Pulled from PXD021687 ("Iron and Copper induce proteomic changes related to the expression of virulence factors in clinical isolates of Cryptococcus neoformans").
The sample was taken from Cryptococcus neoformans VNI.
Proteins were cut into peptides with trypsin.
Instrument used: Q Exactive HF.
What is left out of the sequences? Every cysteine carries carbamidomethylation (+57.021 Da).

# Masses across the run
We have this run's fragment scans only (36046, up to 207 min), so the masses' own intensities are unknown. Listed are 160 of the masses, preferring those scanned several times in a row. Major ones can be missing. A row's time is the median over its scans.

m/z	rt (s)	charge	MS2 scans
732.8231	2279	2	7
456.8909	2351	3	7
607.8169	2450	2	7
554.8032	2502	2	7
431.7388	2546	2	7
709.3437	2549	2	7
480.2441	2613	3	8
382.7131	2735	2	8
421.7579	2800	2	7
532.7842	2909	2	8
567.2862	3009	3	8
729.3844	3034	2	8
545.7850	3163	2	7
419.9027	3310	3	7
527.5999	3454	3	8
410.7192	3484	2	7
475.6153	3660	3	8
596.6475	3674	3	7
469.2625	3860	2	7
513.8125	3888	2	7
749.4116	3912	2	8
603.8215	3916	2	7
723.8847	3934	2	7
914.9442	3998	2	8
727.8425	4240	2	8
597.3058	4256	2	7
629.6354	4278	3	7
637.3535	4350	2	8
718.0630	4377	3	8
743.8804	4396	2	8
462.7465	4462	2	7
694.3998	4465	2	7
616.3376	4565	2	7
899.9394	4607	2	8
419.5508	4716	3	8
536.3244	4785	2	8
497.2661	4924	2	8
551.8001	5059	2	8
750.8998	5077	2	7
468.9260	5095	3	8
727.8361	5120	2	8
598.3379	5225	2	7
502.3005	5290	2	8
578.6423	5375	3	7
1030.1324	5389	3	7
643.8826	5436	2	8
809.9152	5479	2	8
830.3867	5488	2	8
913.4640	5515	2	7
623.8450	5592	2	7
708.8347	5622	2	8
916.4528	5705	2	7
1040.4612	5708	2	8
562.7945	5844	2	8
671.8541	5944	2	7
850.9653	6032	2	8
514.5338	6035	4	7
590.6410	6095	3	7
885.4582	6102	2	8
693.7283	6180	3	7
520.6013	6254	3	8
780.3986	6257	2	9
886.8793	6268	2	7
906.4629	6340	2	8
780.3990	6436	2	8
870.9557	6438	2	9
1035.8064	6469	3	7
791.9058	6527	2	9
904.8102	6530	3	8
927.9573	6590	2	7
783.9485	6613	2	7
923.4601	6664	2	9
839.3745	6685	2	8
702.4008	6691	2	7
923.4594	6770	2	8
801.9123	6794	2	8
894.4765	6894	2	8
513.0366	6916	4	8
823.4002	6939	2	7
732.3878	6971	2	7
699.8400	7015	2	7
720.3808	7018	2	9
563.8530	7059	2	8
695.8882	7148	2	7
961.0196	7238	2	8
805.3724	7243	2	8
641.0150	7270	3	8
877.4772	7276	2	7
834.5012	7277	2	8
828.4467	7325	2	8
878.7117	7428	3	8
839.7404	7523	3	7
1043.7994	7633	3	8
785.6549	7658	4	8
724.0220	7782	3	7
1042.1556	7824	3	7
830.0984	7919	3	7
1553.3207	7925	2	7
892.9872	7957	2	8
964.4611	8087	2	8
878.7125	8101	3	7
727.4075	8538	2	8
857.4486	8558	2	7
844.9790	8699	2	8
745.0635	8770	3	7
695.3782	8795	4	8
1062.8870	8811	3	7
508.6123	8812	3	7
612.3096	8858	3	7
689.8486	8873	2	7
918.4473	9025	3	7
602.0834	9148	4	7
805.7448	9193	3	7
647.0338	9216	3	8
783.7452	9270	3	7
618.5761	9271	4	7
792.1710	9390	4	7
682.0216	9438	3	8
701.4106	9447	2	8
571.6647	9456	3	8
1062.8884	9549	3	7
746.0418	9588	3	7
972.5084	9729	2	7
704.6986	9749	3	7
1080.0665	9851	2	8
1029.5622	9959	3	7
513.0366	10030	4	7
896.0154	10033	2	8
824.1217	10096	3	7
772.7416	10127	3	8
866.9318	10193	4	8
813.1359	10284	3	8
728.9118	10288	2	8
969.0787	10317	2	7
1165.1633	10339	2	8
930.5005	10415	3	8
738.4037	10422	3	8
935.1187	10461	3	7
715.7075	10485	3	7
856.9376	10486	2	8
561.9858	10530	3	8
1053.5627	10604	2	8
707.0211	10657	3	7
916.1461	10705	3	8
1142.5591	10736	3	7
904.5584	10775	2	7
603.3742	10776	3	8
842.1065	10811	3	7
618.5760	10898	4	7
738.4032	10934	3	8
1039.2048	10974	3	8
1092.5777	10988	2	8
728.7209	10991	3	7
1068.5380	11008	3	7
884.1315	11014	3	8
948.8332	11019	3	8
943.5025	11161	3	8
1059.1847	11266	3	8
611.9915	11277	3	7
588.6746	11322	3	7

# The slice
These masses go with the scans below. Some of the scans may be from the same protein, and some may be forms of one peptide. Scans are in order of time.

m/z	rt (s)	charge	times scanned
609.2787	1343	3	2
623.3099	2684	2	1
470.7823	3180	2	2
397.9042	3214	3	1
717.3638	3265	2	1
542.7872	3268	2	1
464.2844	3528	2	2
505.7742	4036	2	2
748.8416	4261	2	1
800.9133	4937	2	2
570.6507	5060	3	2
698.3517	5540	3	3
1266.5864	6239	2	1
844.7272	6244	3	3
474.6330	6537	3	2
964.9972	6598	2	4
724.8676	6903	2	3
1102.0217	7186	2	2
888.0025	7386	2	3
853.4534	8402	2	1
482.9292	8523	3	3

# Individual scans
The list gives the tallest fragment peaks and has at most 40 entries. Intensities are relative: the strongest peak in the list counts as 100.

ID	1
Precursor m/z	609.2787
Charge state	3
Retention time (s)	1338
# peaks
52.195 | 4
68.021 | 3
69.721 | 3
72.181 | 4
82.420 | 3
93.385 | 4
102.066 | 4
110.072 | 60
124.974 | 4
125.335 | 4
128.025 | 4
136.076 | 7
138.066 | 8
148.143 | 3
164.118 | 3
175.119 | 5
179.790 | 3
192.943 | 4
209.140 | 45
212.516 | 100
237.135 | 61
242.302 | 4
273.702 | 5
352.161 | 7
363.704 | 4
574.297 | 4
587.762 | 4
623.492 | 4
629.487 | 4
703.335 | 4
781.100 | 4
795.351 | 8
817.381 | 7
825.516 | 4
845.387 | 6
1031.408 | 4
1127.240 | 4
Candidate sequences:
- HVDTAQGYHNEENVGR - fairly confident
Protein: Aldo-keto reductase (CNAG_01615, J9W167)
Fragment ions: y(1) = 175.119 | y(5) = 574.297 | y(6) = 703.335 | y(7) = 817.381 | y(10)^2 = 587.762 | y(14)^2 = 795.351 | b(2) = 237.135 | b(3) = 352.161 | a(2) = 209.140 | imm H = 110.072 | imm Y = 136.076

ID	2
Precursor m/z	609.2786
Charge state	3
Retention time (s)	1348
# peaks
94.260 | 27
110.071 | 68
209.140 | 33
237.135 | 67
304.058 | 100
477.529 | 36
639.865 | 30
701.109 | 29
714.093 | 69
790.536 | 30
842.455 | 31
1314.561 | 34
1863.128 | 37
Candidate sequences:
- HVDTAQGYHNEENVGR - tentative
Protein: Aldo-keto reductase (CNAG_01615, J9W167), if the peptide is right
Fragment ions: b(2) = 237.135 | a(2) = 209.140 | imm H = 110.071

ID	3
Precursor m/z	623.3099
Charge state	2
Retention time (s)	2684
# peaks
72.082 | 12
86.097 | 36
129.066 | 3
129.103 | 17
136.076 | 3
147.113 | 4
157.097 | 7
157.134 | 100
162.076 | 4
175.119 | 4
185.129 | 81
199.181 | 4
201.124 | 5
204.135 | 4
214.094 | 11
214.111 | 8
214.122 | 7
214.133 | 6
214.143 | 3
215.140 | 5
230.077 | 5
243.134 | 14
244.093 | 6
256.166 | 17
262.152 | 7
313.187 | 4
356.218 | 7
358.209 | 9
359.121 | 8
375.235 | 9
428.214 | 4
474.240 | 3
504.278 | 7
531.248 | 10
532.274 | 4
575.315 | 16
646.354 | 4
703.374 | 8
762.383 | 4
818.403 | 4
Candidate sequences:
- AIAGDDGAAELSR - confident
Protein: Xylulose kinase (CNAG_05243, J9VJV0)
Fragment ions: y(1) = 175.119 | y(2) = 262.152 | y(3) = 375.235 | y(4) = 504.278 | y(5) = 575.315 | y(6) = 646.354 | y(7) = 703.374 | y(8) = 818.403 | y(11)^2 = 531.248 | b(2) = 185.129 | b(3) = 256.166 | b(4) = 313.187 | b(5) = 428.214 | y(3)-NH3 = 358.209 | a(2) = 157.134 | int AG = 129.066 | int LS = 201.124 | int EL-CO = 215.140 | int EL = 243.134 | int AGD = 244.093 | int AGDD = 359.121 | imm L/I = 86.097

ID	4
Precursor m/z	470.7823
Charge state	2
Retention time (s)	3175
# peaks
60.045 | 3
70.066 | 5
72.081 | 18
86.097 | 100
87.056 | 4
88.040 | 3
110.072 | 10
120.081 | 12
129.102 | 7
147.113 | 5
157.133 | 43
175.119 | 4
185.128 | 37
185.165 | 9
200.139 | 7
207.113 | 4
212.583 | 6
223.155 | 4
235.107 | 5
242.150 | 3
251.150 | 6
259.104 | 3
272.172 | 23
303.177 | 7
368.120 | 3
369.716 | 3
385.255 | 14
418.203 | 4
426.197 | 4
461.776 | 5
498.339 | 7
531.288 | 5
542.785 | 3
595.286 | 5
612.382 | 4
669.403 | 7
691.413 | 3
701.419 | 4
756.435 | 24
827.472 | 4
Candidate sequences:
- LASGNLIPR - confident
Protein: Aldo-keto reductase (CNAG_01615, J9W167)
Fragment ions: y(1) = 175.119 | y(2) = 272.172 | y(3) = 385.255 | y(4) = 498.339 | y(5) = 612.382 | y(7) = 756.435 | y(8) = 827.472 | b(2) = 185.128 | y(7)-H2O^2 = 369.716 | b(5)-NH3 = 426.197 | a(2) = 157.133 | parent-H2O^2 = 461.776 | int SGN = 259.104 | imm S = 60.045 | imm P = 70.066 | imm L/I = 86.097 | imm N = 87.056

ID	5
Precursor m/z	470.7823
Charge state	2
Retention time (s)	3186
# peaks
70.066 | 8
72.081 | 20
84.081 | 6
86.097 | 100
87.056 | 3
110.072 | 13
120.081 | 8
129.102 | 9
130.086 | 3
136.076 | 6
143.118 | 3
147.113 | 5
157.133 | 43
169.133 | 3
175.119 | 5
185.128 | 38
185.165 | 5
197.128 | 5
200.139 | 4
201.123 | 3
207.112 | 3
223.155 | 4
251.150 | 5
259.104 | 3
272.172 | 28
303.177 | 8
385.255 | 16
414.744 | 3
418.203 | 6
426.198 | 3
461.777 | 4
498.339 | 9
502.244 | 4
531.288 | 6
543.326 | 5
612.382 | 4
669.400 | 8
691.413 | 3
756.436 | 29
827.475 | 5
Same precursor as scan 4 and at about the same time. Recurring here: scan 4's b(2), y(1), y(2), y(3), y(4), y(5), y(7) and y(8).
Candidate sequences:
- LASGNLIPR - confident
Protein: Aldo-keto reductase (CNAG_01615, J9W167)
Fragment ions: y(1) = 175.119 | y(2) = 272.172 | y(3) = 385.255 | y(4) = 498.339 | y(5) = 612.382 | y(7) = 756.436 | y(8) = 827.475 | b(2) = 185.128 | b(5)-NH3 = 426.198 | a(2) = 157.133 | parent-H2O^2 = 461.777 | int SGN = 259.104 | imm P = 70.066 | imm L/I = 86.097 | imm N = 87.056

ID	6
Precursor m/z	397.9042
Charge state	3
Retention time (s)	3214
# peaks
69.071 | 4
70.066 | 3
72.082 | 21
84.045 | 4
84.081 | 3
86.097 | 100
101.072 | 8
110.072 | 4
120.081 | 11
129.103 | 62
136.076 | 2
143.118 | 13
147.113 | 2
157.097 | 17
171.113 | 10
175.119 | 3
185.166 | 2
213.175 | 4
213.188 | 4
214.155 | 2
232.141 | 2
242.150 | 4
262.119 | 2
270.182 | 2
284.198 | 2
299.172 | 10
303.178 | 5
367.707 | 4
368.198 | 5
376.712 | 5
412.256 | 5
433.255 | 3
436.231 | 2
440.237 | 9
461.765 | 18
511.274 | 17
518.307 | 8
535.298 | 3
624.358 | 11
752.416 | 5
Candidate sequences:
- GVIGIQIAHAGR - confident
Protein: Oxidoreductase (CNAG_00154, J9VG20)
Fragment ions: y(1) = 175.119 | y(2) = 232.141 | y(3) = 303.178 | y(4) = 440.237 | y(5) = 511.274 | y(6) = 624.358 | y(7) = 752.416 | y(7)^2 = 376.712 | y(8)^2 = 433.255 | y(9)^2 = 461.765 | y(10)^2 = 518.307 | b(2) = 157.097 | b(3) = 270.182 | y(7)-NH3^2 = 368.198 | a(2) = 129.103 | int IG-CO = 143.118 | int IG = 171.113 | int IQ-CO = 214.155 | int IQ = 242.150 | int IGI = 284.198 | int GIQ = 299.172 | int IGIQ = 412.256 | imm V = 72.082 | imm Q-NH3 = 84.045 | imm L/I = 86.097 | imm Q = 101.072 | imm H = 110.072

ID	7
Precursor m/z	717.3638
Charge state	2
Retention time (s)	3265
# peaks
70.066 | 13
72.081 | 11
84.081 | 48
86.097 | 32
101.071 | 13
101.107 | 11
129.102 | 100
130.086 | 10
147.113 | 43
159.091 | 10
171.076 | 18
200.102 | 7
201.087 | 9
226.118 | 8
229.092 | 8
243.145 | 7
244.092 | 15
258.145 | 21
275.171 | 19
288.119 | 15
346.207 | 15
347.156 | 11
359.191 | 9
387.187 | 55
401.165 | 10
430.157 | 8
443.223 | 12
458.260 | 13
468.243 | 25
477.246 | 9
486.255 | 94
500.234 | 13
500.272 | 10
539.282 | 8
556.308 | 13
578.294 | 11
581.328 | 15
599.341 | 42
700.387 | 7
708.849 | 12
Candidate sequences:
- KNNWEALTMAQK - confident
Protein: Aldo-keto reductase (CNAG_01615, J9W167)
Fragment ions: y(1) = 147.113 | y(2) = 275.171 | y(3) = 346.207 | y(4) = 477.246 | y(5) = 578.294 | y(9)^2 = 539.282 | b(2) = 243.145 | y(1)-H2O = 129.102 | y(1)-NH3 = 130.086 | y(2)-NH3 = 258.145 | b(2)-NH3 = 226.118 | a(1) = 101.107 | parent-NH3^2 = 708.849 | imm K-NH3 = 84.081 | imm L/I = 86.097 | imm Q = 101.071 | imm W = 159.091

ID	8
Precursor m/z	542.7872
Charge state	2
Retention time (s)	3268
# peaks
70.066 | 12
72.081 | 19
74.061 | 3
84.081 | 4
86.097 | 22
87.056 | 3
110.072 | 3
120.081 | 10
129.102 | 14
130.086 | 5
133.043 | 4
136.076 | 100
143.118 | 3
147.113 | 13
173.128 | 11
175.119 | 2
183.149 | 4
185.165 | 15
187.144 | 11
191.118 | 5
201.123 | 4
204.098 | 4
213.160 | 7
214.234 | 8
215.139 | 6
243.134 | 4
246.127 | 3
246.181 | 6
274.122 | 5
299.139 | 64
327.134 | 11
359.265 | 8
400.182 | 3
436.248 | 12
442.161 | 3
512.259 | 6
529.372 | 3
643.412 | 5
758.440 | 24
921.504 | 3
Candidate sequences:
- YYDNAVLVK - confident
Protein: Aldo-keto reductase (CNAG_01615, J9W167)
Fragment ions: y(1) = 147.113 | y(2) = 246.181 | y(3) = 359.265 | y(5) = 529.372 | y(6) = 643.412 | y(7) = 758.440 | y(8) = 921.504 | b(2) = 327.134 | b(3) = 442.161 | y(1)-H2O = 129.102 | y(1)-NH3 = 130.086 | a(2) = 299.139 | int VL-CO = 185.165 | int VL = 213.160 | int DNAV = 400.182 | imm V = 72.081 | imm K-NH3 = 84.081 | imm L/I = 86.097 | imm N = 87.056 | imm Y = 136.076

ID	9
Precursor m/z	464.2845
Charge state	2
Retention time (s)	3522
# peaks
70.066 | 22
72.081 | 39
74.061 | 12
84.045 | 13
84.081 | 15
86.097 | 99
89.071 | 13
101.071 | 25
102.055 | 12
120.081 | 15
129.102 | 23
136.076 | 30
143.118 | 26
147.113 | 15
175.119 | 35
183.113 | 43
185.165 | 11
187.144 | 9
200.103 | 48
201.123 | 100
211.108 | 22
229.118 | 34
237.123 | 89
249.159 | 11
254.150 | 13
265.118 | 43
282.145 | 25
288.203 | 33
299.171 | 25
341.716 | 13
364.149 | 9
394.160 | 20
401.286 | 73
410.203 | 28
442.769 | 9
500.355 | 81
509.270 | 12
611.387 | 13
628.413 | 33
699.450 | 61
Candidate sequences:
- EVAQVLLR - confident
Protein: Aldo-keto reductase (CNAG_01615, J9W167)
Fragment ions: y(1) = 175.119 | y(2) = 288.203 | y(3) = 401.286 | y(4) = 500.355 | y(5) = 628.413 | y(6) = 699.450 | b(2) = 229.118 | y(5)-NH3 = 611.387 | y(6)-NH3^2 = 341.716 | b(2)-H2O = 211.108 | b(3)-H2O = 282.145 | b(4)-H2O = 410.203 | b(5)-H2O = 509.270 | a(1) = 102.055 | a(2) = 201.123 | int AQ = 200.103 | int VAQ = 299.171 | imm V = 72.081 | imm E-H2O = 84.045 | imm L/I = 86.097 | imm Q = 101.071

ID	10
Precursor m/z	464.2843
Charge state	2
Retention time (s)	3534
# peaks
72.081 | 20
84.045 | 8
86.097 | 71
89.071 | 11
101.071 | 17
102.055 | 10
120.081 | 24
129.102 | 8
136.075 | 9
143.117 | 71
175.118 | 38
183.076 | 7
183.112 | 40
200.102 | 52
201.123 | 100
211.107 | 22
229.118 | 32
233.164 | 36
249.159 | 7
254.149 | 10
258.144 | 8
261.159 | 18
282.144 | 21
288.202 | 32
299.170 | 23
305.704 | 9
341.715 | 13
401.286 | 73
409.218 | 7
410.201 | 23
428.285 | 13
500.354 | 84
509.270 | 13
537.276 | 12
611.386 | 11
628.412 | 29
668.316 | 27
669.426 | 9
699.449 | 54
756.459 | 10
Same precursor as scan 9 and at about the same time. Shared peaks include scan 9's b(2), y(1), y(2), y(3), y(4), y(5) and y(6).
Candidate sequences:
- EVAQVLLR - confident
Protein: Aldo-keto reductase (CNAG_01615, J9W167)
Fragment ions: y(1) = 175.118 | y(2) = 288.202 | y(3) = 401.286 | y(4) = 500.354 | y(5) = 628.412 | y(6) = 699.449 | b(2) = 229.118 | y(5)-NH3 = 611.386 | y(6)-NH3^2 = 341.715 | b(2)-H2O = 211.107 | b(3)-H2O = 282.144 | b(4)-H2O = 410.201 | b(5)-H2O = 509.270 | a(1) = 102.055 | a(2) = 201.123 | int AQ = 200.102 | int VAQ = 299.170 | imm V = 72.081 | imm E-H2O = 84.045 | imm L/I = 86.097 | imm Q = 101.071

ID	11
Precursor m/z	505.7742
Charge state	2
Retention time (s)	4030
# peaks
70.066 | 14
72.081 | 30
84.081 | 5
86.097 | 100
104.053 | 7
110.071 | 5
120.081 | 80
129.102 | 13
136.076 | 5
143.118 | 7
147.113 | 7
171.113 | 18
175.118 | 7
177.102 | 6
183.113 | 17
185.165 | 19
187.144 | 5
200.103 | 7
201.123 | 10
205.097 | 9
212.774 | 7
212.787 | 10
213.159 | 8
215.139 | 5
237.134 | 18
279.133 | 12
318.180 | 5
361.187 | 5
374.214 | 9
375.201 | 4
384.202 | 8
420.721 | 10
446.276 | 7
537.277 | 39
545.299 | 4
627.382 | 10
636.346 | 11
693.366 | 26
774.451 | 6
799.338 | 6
Candidate sequences:
- LGFGVYQAR - confident
Protein: Aldo-keto reductase (CNAG_01615, J9W167)
Fragment ions: y(1) = 175.118 | y(3) = 374.214 | y(4) = 537.277 | y(5) = 636.346 | y(6) = 693.366 | y(7)^2 = 420.721 | b(2) = 171.113 | b(3) = 318.180 | b(4) = 375.201 | a(2) = 143.118 | int GF-CO = 177.102 | int QA = 200.103 | int GF = 205.097 | int GFGV = 361.187 | imm V = 72.081 | imm L/I = 86.097 | imm F = 120.081 | imm Y = 136.076

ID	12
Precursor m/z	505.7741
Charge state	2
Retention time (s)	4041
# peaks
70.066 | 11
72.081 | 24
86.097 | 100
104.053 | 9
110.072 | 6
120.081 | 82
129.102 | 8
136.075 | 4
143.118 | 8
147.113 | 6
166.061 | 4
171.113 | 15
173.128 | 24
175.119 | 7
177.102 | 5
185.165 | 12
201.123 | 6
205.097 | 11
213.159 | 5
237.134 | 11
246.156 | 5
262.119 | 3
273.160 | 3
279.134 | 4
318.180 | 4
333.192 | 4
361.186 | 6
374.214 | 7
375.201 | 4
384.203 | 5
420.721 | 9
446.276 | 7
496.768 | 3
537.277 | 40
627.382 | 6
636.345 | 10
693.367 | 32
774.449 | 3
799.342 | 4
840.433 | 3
Same precursor as scan 11 and at about the same time. Recurring here: that scan's b(3), b(4), y(1), y(3), y(4), y(5), y(6) and y(7)^2.
Candidate sequences:
- LGFGVYQAR - confident
Protein: Aldo-keto reductase (CNAG_01615, J9W167)
Fragment ions: y(1) = 175.119 | y(2) = 246.156 | y(3) = 374.214 | y(4) = 537.277 | y(5) = 636.345 | y(6) = 693.367 | y(7) = 840.433 | y(7)^2 = 420.721 | b(2) = 171.113 | b(3) = 318.180 | b(4) = 375.201 | a(2) = 143.118 | parent-H2O^2 = 496.768 | int GF-CO = 177.102 | int GF = 205.097 | int GFG = 262.119 | int GFGV = 361.186 | imm V = 72.081 | imm L/I = 86.097 | imm F = 120.081 | imm Y = 136.075

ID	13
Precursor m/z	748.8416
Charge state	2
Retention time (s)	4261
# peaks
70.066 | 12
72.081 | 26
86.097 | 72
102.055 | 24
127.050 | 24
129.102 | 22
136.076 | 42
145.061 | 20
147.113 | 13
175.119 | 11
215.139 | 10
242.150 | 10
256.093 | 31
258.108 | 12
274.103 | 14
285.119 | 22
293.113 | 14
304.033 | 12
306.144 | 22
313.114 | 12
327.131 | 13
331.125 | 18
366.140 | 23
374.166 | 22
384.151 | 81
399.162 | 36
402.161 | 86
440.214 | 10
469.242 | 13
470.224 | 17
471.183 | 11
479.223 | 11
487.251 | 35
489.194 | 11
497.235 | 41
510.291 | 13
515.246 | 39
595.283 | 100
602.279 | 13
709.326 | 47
Candidate sequences:
- GSEGAISWNPVNHE - confident
Protein: Aldo-keto reductase (CNAG_01615, J9W167)
Fragment ions: y(2) = 285.119 | y(3) = 399.162 | y(5) = 595.283 | y(6) = 709.326 | b(2) = 145.061 | b(3) = 274.103 | b(4) = 331.125 | b(5) = 402.161 | b(6) = 515.246 | b(7) = 602.279 | b(2)-H2O = 127.050 | b(3)-H2O = 256.093 | b(4)-H2O = 313.114 | b(5)-H2O = 384.151 | b(6)-H2O = 497.235 | a(5) = 374.166 | a(6) = 487.251 | int GAI = 242.150 | int EGA = 258.108 | imm P = 70.066 | imm V = 72.081 | imm L/I = 86.097 | imm E = 102.055

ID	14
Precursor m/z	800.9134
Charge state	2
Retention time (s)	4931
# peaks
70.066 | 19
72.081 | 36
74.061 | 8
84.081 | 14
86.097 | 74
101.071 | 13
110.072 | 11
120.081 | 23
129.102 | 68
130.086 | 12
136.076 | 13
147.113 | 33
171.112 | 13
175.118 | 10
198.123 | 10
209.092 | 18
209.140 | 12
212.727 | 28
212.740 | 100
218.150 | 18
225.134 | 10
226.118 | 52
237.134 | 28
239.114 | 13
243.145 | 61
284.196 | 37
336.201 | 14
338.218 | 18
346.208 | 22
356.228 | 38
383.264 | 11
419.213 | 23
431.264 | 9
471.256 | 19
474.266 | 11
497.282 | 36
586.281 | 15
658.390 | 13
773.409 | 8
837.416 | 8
Candidate sequences: none found

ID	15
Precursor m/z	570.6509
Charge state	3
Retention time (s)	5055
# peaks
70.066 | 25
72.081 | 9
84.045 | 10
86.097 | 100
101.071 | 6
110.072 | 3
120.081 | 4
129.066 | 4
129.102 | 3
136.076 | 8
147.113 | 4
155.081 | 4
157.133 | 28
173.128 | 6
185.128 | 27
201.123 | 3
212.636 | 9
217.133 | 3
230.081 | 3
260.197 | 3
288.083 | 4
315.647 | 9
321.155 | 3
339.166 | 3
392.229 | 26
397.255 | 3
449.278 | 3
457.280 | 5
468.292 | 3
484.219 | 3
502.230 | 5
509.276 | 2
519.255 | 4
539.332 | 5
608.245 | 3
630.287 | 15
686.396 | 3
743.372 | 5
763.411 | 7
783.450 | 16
Candidate sequences:
- IAPGPSYQLPFAAHLK - confident
Protein: Oxidoreductase (CNAG_00154, J9VG20)
Fragment ions: y(1) = 147.113 | y(2) = 260.197 | y(3) = 397.255 | y(4) = 468.292 | y(5) = 539.332 | y(6) = 686.396 | y(7) = 783.450 | y(7)^2 = 392.229 | y(14)^2 = 763.411 | y(14)^3 = 509.276 | b(2) = 185.128 | y(1)-H2O = 129.102 | a(2) = 157.133 | int PG = 155.081 | int PGPS = 339.166 | int PGPSY = 502.230 | int PGPSYQ = 630.287 | imm P = 70.066 | imm Q-NH3 = 84.045 | imm L/I = 86.097 | imm Q = 101.071 | imm H = 110.072 | imm F = 120.081 | imm Y = 136.076

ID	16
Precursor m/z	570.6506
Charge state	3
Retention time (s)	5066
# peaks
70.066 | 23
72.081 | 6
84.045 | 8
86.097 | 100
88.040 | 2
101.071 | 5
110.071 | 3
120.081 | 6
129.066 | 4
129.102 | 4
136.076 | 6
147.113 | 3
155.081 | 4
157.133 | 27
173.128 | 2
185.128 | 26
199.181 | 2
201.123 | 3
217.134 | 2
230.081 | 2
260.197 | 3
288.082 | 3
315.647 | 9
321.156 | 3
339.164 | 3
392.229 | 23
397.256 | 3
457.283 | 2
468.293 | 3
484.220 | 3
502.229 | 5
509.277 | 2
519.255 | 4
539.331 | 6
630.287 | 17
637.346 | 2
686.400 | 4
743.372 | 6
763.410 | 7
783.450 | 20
Same precursor as scan 15 and at about the same time. Recurring here: scan 15's y(3), y(4), y(5), y(6), y(7), y(7)^2, y(14)^2 and y(14)^3.
Candidate sequences:
- IAPGPSYQLPFAAHLK - confident
Protein: Oxidoreductase (CNAG_00154, J9VG20)
Fragment ions: y(1) = 147.113 | y(2) = 260.197 | y(3) = 397.256 | y(4) = 468.293 | y(5) = 539.331 | y(6) = 686.400 | y(7) = 783.450 | y(7)^2 = 392.229 | y(14)^2 = 763.410 | y(14)^3 = 509.277 | b(2) = 185.128 | y(1)-H2O = 129.102 | a(2) = 157.133 | int PG = 155.081 | int PGPS = 339.164 | int PGPSY = 502.229 | int PGPSYQ = 630.287 | int PFAAHL = 637.346 | imm P = 70.066 | imm Q-NH3 = 84.045 | imm L/I = 86.097 | imm Q = 101.071 | imm H = 110.071 | imm F = 120.081 | imm Y = 136.076

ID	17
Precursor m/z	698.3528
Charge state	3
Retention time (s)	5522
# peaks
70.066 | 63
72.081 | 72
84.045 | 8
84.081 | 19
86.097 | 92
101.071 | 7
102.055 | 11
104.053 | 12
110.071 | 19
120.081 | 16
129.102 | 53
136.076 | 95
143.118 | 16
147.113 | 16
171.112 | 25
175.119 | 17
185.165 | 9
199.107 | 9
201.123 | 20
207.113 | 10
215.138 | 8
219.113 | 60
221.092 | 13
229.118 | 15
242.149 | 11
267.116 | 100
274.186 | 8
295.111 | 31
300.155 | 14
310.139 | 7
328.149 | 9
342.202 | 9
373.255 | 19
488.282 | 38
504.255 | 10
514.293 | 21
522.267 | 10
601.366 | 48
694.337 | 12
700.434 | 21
Candidate sequences:
- YMPSHTVYSPTEVLDVVR - fairly confident
Protein: Aldo-keto reductase (CNAG_01615, J9W167)
Fragment ions: y(1) = 175.119 | y(2) = 274.186 | y(3) = 373.255 | y(4) = 488.282 | y(5) = 601.366 | y(6) = 700.434 | y(9)^2 = 514.293 | b(2) = 295.111 | a(2) = 267.116 | int PT-CO = 171.112 | int PT = 199.107 | int TV = 201.123 | int EV = 229.118 | int PTE-H2O = 310.139 | int PTE = 328.149 | int EVL = 342.202 | int PSHTV = 522.267 | imm P = 70.066 | imm V = 72.081 | imm E-H2O = 84.045 | imm L/I = 86.097 | imm E = 102.055 | imm M = 104.053 | imm H = 110.071 | imm Y = 136.076

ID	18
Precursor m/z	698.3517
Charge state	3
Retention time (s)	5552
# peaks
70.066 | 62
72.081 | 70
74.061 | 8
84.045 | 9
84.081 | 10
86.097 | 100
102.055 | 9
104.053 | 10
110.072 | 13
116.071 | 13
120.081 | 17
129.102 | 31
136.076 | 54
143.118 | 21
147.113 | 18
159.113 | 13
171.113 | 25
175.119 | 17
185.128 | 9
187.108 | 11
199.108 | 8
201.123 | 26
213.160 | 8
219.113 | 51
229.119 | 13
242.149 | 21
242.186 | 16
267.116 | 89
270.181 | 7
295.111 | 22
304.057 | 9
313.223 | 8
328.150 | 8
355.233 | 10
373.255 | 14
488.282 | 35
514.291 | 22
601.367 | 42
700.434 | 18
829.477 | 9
The same precursor as scan 17. Shared peaks include scan 17's b(2), y(1), y(3), y(4), y(5), y(6) and y(9)^2.
Candidate sequences:
- YMPSHTVYSPTEVLDVVR - fairly confident
Protein: Aldo-keto reductase (CNAG_01615, J9W167)
Fragment ions: y(1) = 175.119 | y(3) = 373.255 | y(4) = 488.282 | y(5) = 601.367 | y(6) = 700.434 | y(7) = 829.477 | y(9)^2 = 514.291 | b(2) = 295.111 | a(2) = 267.116 | int PT-CO = 171.113 | int PT = 199.108 | int TV = 201.123 | int VL = 213.160 | int EV = 229.119 | int PTE = 328.150 | imm P = 70.066 | imm V = 72.081 | imm T = 74.061 | imm E-H2O = 84.045 | imm L/I = 86.097 | imm E = 102.055 | imm M = 104.053 | imm H = 110.072 | imm Y = 136.076

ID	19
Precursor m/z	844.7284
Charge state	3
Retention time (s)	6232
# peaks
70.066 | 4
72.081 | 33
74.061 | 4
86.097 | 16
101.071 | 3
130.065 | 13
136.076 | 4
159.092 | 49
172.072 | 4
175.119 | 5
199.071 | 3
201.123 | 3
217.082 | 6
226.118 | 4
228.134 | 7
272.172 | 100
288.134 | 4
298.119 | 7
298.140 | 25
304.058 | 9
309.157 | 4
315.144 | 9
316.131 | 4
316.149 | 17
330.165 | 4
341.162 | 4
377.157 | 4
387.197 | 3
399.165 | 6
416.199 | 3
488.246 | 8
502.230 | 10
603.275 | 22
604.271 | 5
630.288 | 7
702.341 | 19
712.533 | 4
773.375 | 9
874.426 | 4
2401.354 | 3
Candidate sequences:
- DTVWQSNSPQTVEWTAVDTDPR - confident
Protein: Yeast cell wall synthesis Kre9/Knh1-like N-terminal domain-containing protein (CNAG_03223, J9VQD1)
Fragment ions: y(1) = 175.119 | y(2) = 272.172 | y(3) = 387.197 | y(4) = 488.246 | y(5) = 603.275 | y(6) = 702.341 | y(7) = 773.375 | y(8) = 874.426 | b(2) = 217.082 | b(3) = 316.149 | b(4) = 502.230 | b(5) = 630.288 | b(2)-H2O = 199.071 | b(3)-H2O = 298.140 | int TV = 201.123 | int PQ = 226.118 | int WT = 288.134 | int EW-H2O = 298.119 | int WQ = 315.144 | int EW = 316.131 | int TVE = 330.165 | imm P = 70.066 | imm V = 72.081 | imm T = 74.061 | imm Q = 101.071 | imm W = 159.092

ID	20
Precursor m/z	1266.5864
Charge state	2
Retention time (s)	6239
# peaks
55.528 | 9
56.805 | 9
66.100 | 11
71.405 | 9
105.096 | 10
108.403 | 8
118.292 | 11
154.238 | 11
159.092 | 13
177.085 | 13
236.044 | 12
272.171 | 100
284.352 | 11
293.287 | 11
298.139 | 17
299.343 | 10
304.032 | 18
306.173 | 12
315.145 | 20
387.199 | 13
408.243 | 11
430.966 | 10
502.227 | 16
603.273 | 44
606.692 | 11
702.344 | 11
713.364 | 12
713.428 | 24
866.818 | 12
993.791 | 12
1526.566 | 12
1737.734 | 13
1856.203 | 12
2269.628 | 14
Same neutral mass as scan 19, at another charge and at about the same time. Recurring here: scan 19's b(4), y(2), y(3), y(5) and y(6).
Candidate sequences:
- DTVWQSNSPQTVEWTAVDTDPR - tentative
Protein: Yeast cell wall synthesis Kre9/Knh1-like N-terminal domain-containing protein (CNAG_03223, J9VQD1), if the peptide is right
Fragment ions: y(2) = 272.171 | y(3) = 387.199 | y(5) = 603.273 | y(6) = 702.344 | b(4) = 502.227 | b(3)-H2O = 298.139 | imm W = 159.092

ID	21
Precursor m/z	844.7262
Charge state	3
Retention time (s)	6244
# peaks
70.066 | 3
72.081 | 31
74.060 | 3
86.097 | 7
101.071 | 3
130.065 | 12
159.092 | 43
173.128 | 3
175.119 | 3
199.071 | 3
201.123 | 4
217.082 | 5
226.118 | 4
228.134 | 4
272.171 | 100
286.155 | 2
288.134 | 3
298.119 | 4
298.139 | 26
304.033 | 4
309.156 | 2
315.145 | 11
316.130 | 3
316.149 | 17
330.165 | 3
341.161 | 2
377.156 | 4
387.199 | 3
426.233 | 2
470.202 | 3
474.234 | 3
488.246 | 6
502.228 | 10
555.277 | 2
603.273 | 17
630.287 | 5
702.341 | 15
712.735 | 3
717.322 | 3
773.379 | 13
The same precursor as scan 19 and at about the same time. Shared peaks include that scan's b(5), y(1), y(2), y(3), y(4), y(5), y(6) and y(7).
Candidate sequences:
- DTVWQSNSPQTVEWTAVDTDPR - confident
Protein: Yeast cell wall synthesis Kre9/Knh1-like N-terminal domain-containing protein (CNAG_03223, J9VQD1)
Fragment ions: y(1) = 175.119 | y(2) = 272.171 | y(3) = 387.199 | y(4) = 488.246 | y(5) = 603.273 | y(6) = 702.341 | y(7) = 773.379 | b(2) = 217.082 | b(3) = 316.149 | b(4) = 502.228 | b(5) = 630.287 | b(6) = 717.322 | b(2)-H2O = 199.071 | b(3)-H2O = 298.139 | a(4) = 474.234 | int TV-CO = 173.128 | int TV = 201.123 | int PQ = 226.118 | int VW = 286.155 | int WT = 288.134 | int EW-H2O = 298.119 | int WQ = 315.145 | int EW = 316.130 | int TVE = 330.165 | int PQTV = 426.233 | int PQTVE = 555.277 | imm P = 70.066 | imm V = 72.081 | imm T = 74.060 | imm Q = 101.071 | imm W = 159.092

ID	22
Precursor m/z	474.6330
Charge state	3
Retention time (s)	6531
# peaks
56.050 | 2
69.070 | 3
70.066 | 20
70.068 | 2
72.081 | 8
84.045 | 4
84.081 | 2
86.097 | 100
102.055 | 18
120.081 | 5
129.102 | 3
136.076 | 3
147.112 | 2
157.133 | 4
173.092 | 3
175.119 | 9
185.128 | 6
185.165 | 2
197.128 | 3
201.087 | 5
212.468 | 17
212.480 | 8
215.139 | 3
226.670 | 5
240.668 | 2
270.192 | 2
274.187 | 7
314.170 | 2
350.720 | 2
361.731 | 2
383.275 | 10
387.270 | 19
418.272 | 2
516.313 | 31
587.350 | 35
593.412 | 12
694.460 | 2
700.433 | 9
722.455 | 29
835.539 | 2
Candidate sequences:
- LRLPLEIAEIVR - confident
Protein: Oxidoreductase (CNAG_00154, J9VG20)
Fragment ions: y(1) = 175.119 | y(2) = 274.187 | y(3) = 387.270 | y(4) = 516.313 | y(5) = 587.350 | y(6) = 700.433 | y(6)^2 = 350.720 | b(2) = 270.192 | b(3) = 383.275 | b(4)^2 = 240.668 | b(5) = 593.412 | b(6) = 722.455 | b(6)^2 = 361.731 | b(7) = 835.539 | b(7)^2 = 418.272 | a(6) = 694.460 | int IA-CO = 157.133 | int AE-CO = 173.092 | int IA = 185.128 | int AE = 201.087 | int EIA = 314.170 | imm P = 70.066 | imm V = 72.081 | imm E-H2O = 84.045 | imm L/I = 86.097 | imm E = 102.055

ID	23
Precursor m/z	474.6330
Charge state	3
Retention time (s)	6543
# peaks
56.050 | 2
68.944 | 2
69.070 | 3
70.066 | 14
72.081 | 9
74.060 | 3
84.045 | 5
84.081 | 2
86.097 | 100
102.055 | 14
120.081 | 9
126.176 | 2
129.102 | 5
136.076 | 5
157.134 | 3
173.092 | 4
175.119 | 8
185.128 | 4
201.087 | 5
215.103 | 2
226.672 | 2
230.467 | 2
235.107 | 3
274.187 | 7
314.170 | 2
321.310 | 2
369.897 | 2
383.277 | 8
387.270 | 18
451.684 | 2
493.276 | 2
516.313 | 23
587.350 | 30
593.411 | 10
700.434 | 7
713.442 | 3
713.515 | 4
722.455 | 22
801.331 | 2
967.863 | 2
Same precursor as scan 22 and at about the same time. The peaks in common include that scan's b(5), b(6), y(1), y(2), y(3), y(4), y(5) and y(6).
Candidate sequences:
- LRLPLEIAEIVR - confident
Protein: Oxidoreductase (CNAG_00154, J9VG20)
Fragment ions: y(1) = 175.119 | y(2) = 274.187 | y(3) = 387.270 | y(4) = 516.313 | y(5) = 587.350 | y(6) = 700.434 | b(3) = 383.277 | b(5) = 593.411 | b(6) = 722.455 | int IA-CO = 157.134 | int AE-CO = 173.092 | int IA = 185.128 | int AE = 201.087 | int EIA = 314.170 | imm P = 70.066 | imm V = 72.081 | imm E-H2O = 84.045 | imm L/I = 86.097 | imm E = 102.055

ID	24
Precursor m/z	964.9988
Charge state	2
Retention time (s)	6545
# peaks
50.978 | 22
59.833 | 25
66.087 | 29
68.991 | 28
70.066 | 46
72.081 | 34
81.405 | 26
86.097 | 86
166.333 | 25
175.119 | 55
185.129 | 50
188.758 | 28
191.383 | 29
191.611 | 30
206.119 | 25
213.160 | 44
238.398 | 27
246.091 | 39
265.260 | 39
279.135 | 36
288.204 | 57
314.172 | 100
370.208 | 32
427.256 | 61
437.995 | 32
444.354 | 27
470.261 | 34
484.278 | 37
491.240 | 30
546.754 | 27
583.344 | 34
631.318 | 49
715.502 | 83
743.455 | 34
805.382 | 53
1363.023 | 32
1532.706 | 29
Candidate sequences:
- LAELGVDLVDVSSGGNDLR - confident
Protein: Oxidoreductase (CNAG_00154, J9VG20)
Fragment ions: y(1) = 175.119 | y(2) = 288.204 | y(6) = 631.318 | y(8) = 805.382 | b(2) = 185.129 | b(3) = 314.172 | b(4) = 427.256 | b(5) = 484.278 | b(6) = 583.344 | int LV = 213.160 | imm V = 72.081 | imm L/I = 86.097

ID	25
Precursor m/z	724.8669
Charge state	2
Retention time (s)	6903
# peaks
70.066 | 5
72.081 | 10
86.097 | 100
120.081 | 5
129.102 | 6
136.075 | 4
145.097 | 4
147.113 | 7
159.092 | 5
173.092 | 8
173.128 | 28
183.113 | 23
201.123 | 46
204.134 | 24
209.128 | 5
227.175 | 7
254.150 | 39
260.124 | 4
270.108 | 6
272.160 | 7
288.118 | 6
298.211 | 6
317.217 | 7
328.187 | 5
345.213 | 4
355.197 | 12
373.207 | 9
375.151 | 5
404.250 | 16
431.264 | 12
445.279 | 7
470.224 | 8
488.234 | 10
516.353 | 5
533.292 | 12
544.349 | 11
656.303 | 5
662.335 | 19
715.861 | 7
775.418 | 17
Candidate sequences:
- LSATDWLEESLGK - confident
Protein: Oxidoreductase (CNAG_00154, J9VG20)
Fragment ions: y(1) = 147.113 | y(2) = 204.134 | y(3) = 317.217 | y(4) = 404.250 | y(5) = 533.292 | y(6) = 662.335 | y(7) = 775.418 | b(2) = 201.123 | b(3) = 272.160 | b(4) = 373.207 | b(5) = 488.234 | y(1)-H2O = 129.102 | b(2)-H2O = 183.113 | b(3)-H2O = 254.150 | b(4)-H2O = 355.197 | b(5)-H2O = 470.224 | b(6)-H2O = 656.303 | a(2) = 173.128 | a(4) = 345.213 | parent-H2O^2 = 715.861 | int AT-CO = 145.097 | int AT = 173.092 | int SAT = 260.124 | int ATD-H2O = 270.108 | int ATD = 288.118 | int SATD = 375.151 | imm L/I = 86.097 | imm W = 159.092

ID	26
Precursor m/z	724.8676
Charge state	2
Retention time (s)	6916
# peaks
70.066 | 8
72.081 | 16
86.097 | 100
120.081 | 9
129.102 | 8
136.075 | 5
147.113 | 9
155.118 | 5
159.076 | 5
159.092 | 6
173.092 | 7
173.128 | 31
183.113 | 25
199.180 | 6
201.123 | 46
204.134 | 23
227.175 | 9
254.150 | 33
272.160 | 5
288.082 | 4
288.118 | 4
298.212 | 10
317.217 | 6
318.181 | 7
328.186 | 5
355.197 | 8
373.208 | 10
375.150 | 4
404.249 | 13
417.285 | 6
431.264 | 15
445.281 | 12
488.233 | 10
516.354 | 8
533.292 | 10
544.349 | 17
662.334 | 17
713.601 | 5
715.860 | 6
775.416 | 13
The same precursor as scan 25 and at about the same time. Recurring here: scan 25's b(5), y(1), y(2), y(3), y(4), y(5), y(6) and y(7).
Candidate sequences:
- LSATDWLEESLGK - confident
Protein: Oxidoreductase (CNAG_00154, J9VG20)
Fragment ions: y(1) = 147.113 | y(2) = 204.134 | y(3) = 317.217 | y(4) = 404.249 | y(5) = 533.292 | y(6) = 662.334 | y(7) = 775.416 | b(2) = 201.123 | b(3) = 272.160 | b(4) = 373.208 | b(5) = 488.233 | y(1)-H2O = 129.102 | b(2)-H2O = 183.113 | b(3)-H2O = 254.150 | b(4)-H2O = 355.197 | a(2) = 173.128 | parent-H2O^2 = 715.860 | int SA = 159.076 | int AT = 173.092 | int ATD = 288.118 | int SATD = 375.150 | imm L/I = 86.097 | imm W = 159.092

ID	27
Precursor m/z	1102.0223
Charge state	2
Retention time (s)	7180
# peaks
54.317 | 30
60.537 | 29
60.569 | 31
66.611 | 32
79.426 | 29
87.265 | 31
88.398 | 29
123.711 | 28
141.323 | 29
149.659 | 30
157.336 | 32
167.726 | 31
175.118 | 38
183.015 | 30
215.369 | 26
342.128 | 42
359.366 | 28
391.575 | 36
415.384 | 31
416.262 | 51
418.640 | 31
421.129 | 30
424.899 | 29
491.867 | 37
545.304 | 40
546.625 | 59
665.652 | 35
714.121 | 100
Candidate sequences:
- ISPEDMGLWDDSQIAELQR - tentative
Protein: Oxidoreductase (CNAG_00154, J9VG20), if the peptide is right
Fragment ions: y(1) = 175.118 | y(3) = 416.262 | y(4) = 545.304

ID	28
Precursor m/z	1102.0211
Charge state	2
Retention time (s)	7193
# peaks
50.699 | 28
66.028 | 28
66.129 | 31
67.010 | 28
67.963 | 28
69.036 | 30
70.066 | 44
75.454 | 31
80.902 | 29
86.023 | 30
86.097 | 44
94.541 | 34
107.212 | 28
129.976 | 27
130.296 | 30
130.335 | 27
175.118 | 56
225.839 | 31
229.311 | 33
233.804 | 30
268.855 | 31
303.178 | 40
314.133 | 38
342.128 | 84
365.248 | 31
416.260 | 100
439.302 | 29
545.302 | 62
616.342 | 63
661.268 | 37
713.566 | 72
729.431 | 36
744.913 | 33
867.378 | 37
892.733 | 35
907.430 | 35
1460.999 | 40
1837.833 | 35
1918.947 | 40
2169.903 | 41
Candidate sequences:
- ISPEDMGLWDDSQIAELQR - fairly confident
Protein: Oxidoreductase (CNAG_00154, J9VG20)
Fragment ions: y(1) = 175.118 | y(2) = 303.178 | y(3) = 416.260 | y(4) = 545.302 | y(5) = 616.342 | y(6) = 729.431 | int SPE = 314.133 | int PED = 342.128 | imm P = 70.066 | imm L/I = 86.097

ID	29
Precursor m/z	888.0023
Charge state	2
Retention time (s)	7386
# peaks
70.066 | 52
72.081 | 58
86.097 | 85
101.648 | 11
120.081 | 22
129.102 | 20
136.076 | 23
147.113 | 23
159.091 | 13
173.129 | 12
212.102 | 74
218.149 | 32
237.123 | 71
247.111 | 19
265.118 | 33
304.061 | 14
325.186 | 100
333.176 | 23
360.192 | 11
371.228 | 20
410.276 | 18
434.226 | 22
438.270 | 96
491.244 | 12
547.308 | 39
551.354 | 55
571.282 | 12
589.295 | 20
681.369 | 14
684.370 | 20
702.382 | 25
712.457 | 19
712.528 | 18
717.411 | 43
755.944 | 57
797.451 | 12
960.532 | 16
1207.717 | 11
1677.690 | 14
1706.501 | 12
Candidate sequences:
- TYPNLLIGSVGIITDAK - confident
Protein: Oxidoreductase (CNAG_00154, J9VG20)
Fragment ions: y(1) = 147.113 | y(2) = 218.149 | y(3) = 333.176 | y(4) = 434.226 | y(5) = 547.308 | y(7) = 717.411 | y(10) = 960.532 | y(15)^2 = 755.944 | b(2) = 265.118 | b(5) = 589.295 | b(6) = 702.382 | y(1)-H2O = 129.102 | b(2)-H2O = 247.111 | b(5)-H2O = 571.282 | b(6)-H2O = 684.370 | b(7)-H2O = 797.451 | a(2) = 237.123 | int PN = 212.102 | int PNL = 325.186 | int LIGS = 371.228 | int PNLL = 438.270 | int PNLLI = 551.354 | imm P = 70.066 | imm V = 72.081 | imm L/I = 86.097 | imm Y = 136.076

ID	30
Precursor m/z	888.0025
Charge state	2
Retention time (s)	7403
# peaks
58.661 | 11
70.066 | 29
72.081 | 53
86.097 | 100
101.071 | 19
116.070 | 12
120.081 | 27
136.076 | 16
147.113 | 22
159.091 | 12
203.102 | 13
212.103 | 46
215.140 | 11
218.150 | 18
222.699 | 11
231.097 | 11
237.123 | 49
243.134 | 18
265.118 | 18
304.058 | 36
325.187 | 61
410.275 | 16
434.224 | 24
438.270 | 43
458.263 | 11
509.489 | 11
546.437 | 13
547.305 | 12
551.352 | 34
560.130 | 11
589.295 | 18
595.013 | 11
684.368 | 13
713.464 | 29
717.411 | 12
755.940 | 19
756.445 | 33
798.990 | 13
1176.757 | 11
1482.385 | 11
Same precursor as scan 29 and at about the same time. Shared peaks include that scan's b(2), b(5), y(1), y(2), y(4), y(5), y(7) and y(15)^2.
Candidate sequences:
- TYPNLLIGSVGIITDAK - fairly confident
Protein: Oxidoreductase (CNAG_00154, J9VG20)
Fragment ions: y(1) = 147.113 | y(2) = 218.150 | y(4) = 434.224 | y(5) = 547.305 | y(7) = 717.411 | y(15)^2 = 755.940 | b(2) = 265.118 | b(5) = 589.295 | b(6)-H2O = 684.368 | a(2) = 237.123 | int PN = 212.103 | int IT = 215.140 | int PNL = 325.187 | int PNLL = 438.270 | int PNLLI = 551.352 | imm P = 70.066 | imm V = 72.081 | imm L/I = 86.097 | imm Y = 136.076 | y(15)^2 iso1 = 756.445

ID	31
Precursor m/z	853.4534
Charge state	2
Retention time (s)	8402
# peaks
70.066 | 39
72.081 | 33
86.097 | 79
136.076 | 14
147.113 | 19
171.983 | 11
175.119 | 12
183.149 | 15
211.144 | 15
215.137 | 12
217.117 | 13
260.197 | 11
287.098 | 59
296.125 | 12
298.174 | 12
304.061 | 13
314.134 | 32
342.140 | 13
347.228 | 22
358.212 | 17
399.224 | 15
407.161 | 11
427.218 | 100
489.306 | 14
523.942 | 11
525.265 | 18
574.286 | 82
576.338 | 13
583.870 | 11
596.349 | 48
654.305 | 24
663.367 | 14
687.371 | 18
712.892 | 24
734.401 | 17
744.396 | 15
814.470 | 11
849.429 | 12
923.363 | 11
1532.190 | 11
Candidate sequences:
- [Acetyl]-SSPLFLGLDASTQSLK - confident
Protein: Xylulose kinase (CNAG_05243, J9VJV0)
Fragment ions: y(1) = 147.113 | y(2) = 260.197 | y(3) = 347.228 | y(5) = 576.338 | y(6) = 663.367 | y(7) = 734.401 | y(8) = 849.429 | b(3) = 314.134 | b(4) = 427.218 | b(5) = 574.286 | b(6) = 687.371 | b(7) = 744.396 | b(3)-H2O = 296.125 | a(4) = 399.224 | int PL-CO = 183.149 | int PL = 211.144 | int SPL = 298.174 | int PLF = 358.212 | imm P = 70.066 | imm L/I = 86.097

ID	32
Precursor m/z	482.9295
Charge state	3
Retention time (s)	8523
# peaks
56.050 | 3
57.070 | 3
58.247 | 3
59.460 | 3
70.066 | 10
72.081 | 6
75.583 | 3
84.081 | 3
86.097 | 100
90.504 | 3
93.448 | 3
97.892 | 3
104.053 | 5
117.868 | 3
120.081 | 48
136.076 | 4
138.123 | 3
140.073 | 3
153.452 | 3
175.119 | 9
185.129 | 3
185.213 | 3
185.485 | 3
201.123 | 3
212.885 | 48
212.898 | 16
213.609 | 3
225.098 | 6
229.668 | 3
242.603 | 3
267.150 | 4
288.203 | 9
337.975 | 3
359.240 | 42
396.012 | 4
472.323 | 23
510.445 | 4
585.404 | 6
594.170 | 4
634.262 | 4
Candidate sequences: not identified

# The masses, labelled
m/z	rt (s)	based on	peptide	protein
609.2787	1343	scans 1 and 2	HVDTAQGYHNEENVGR	Aldo-keto reductase (J9W167)
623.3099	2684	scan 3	AIAGDDGAAELSR	Xylulose kinase (J9VJV0)
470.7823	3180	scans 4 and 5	LASGNLIPR	Aldo-keto reductase (J9W167)
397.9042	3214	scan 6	GVIGIQIAHAGR	Oxidoreductase (J9VG20)
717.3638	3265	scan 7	KNNWEALTMAQK	Aldo-keto reductase (J9W167)
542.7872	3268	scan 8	YYDNAVLVK	Aldo-keto reductase (J9W167)
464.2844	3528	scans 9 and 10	EVAQVLLR	Aldo-keto reductase (J9W167)
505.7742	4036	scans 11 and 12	LGFGVYQAR	Aldo-keto reductase (J9W167)
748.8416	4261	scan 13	GSEGAISWNPVNHE	Aldo-keto reductase (J9W167)
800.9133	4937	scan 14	unassigned	-
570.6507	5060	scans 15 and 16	IAPGPSYQLPFAAHLK	Oxidoreductase (J9VG20)
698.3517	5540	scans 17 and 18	YMPSHTVYSPTEVLDVVR	Aldo-keto reductase (J9W167)
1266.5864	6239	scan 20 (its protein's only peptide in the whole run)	DTVWQSNSPQTVEWTAVDTDPR (uncertain)	Yeast cell wall synthesis Kre9/Knh1-like N-terminal domain-containing protein (J9VQD1), if the peptide is right (rests on one peptide)
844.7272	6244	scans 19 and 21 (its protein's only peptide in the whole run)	DTVWQSNSPQTVEWTAVDTDPR	Yeast cell wall synthesis Kre9/Knh1-like N-terminal domain-containing protein (J9VQD1) (rests on one peptide)
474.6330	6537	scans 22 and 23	LRLPLEIAEIVR	Oxidoreductase (J9VG20)
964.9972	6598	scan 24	LAELGVDLVDVSSGGNDLR	Oxidoreductase (J9VG20)
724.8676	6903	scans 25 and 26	LSATDWLEESLGK	Oxidoreductase (J9VG20)
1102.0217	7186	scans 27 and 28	ISPEDMGLWDDSQIAELQR	Oxidoreductase (J9VG20)
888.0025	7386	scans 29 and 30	TYPNLLIGSVGIITDAK	Oxidoreductase (J9VG20)
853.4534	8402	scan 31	[Acetyl]-SSPLFLGLDASTQSLK	Xylulose kinase (J9VJV0)
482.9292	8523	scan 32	unassigned	-

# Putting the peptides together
- Scans 1, 4, 5, 7, 8, 9, 10, 11, 12, 13, 17 and 18: 8 peptides of Aldo-keto reductase (CNAG_01615, J9W167). These scans cover residues 11-28, 46-61, 79-96, 128-139, 204-212, 220-227 and 271-284 of its 284 residues. Scan 2 may belong here too.
- Scans 3 and 31: 2 peptides of Xylulose kinase (CNAG_05243, J9VJV0). These scans cover residues 2-17 and 235-247 of its 626 residues.
- Scans 6, 15, 16, 22, 23, 24, 25, 26, 28, 29 and 30: 7 peptides of Oxidoreductase (CNAG_00154, J9VG20). These scans cover residues 106-124, 134-145, 259-270, 281-293, 316-334, 337-352 and 354-370 of its 459 residues. Scan 27 may belong here too.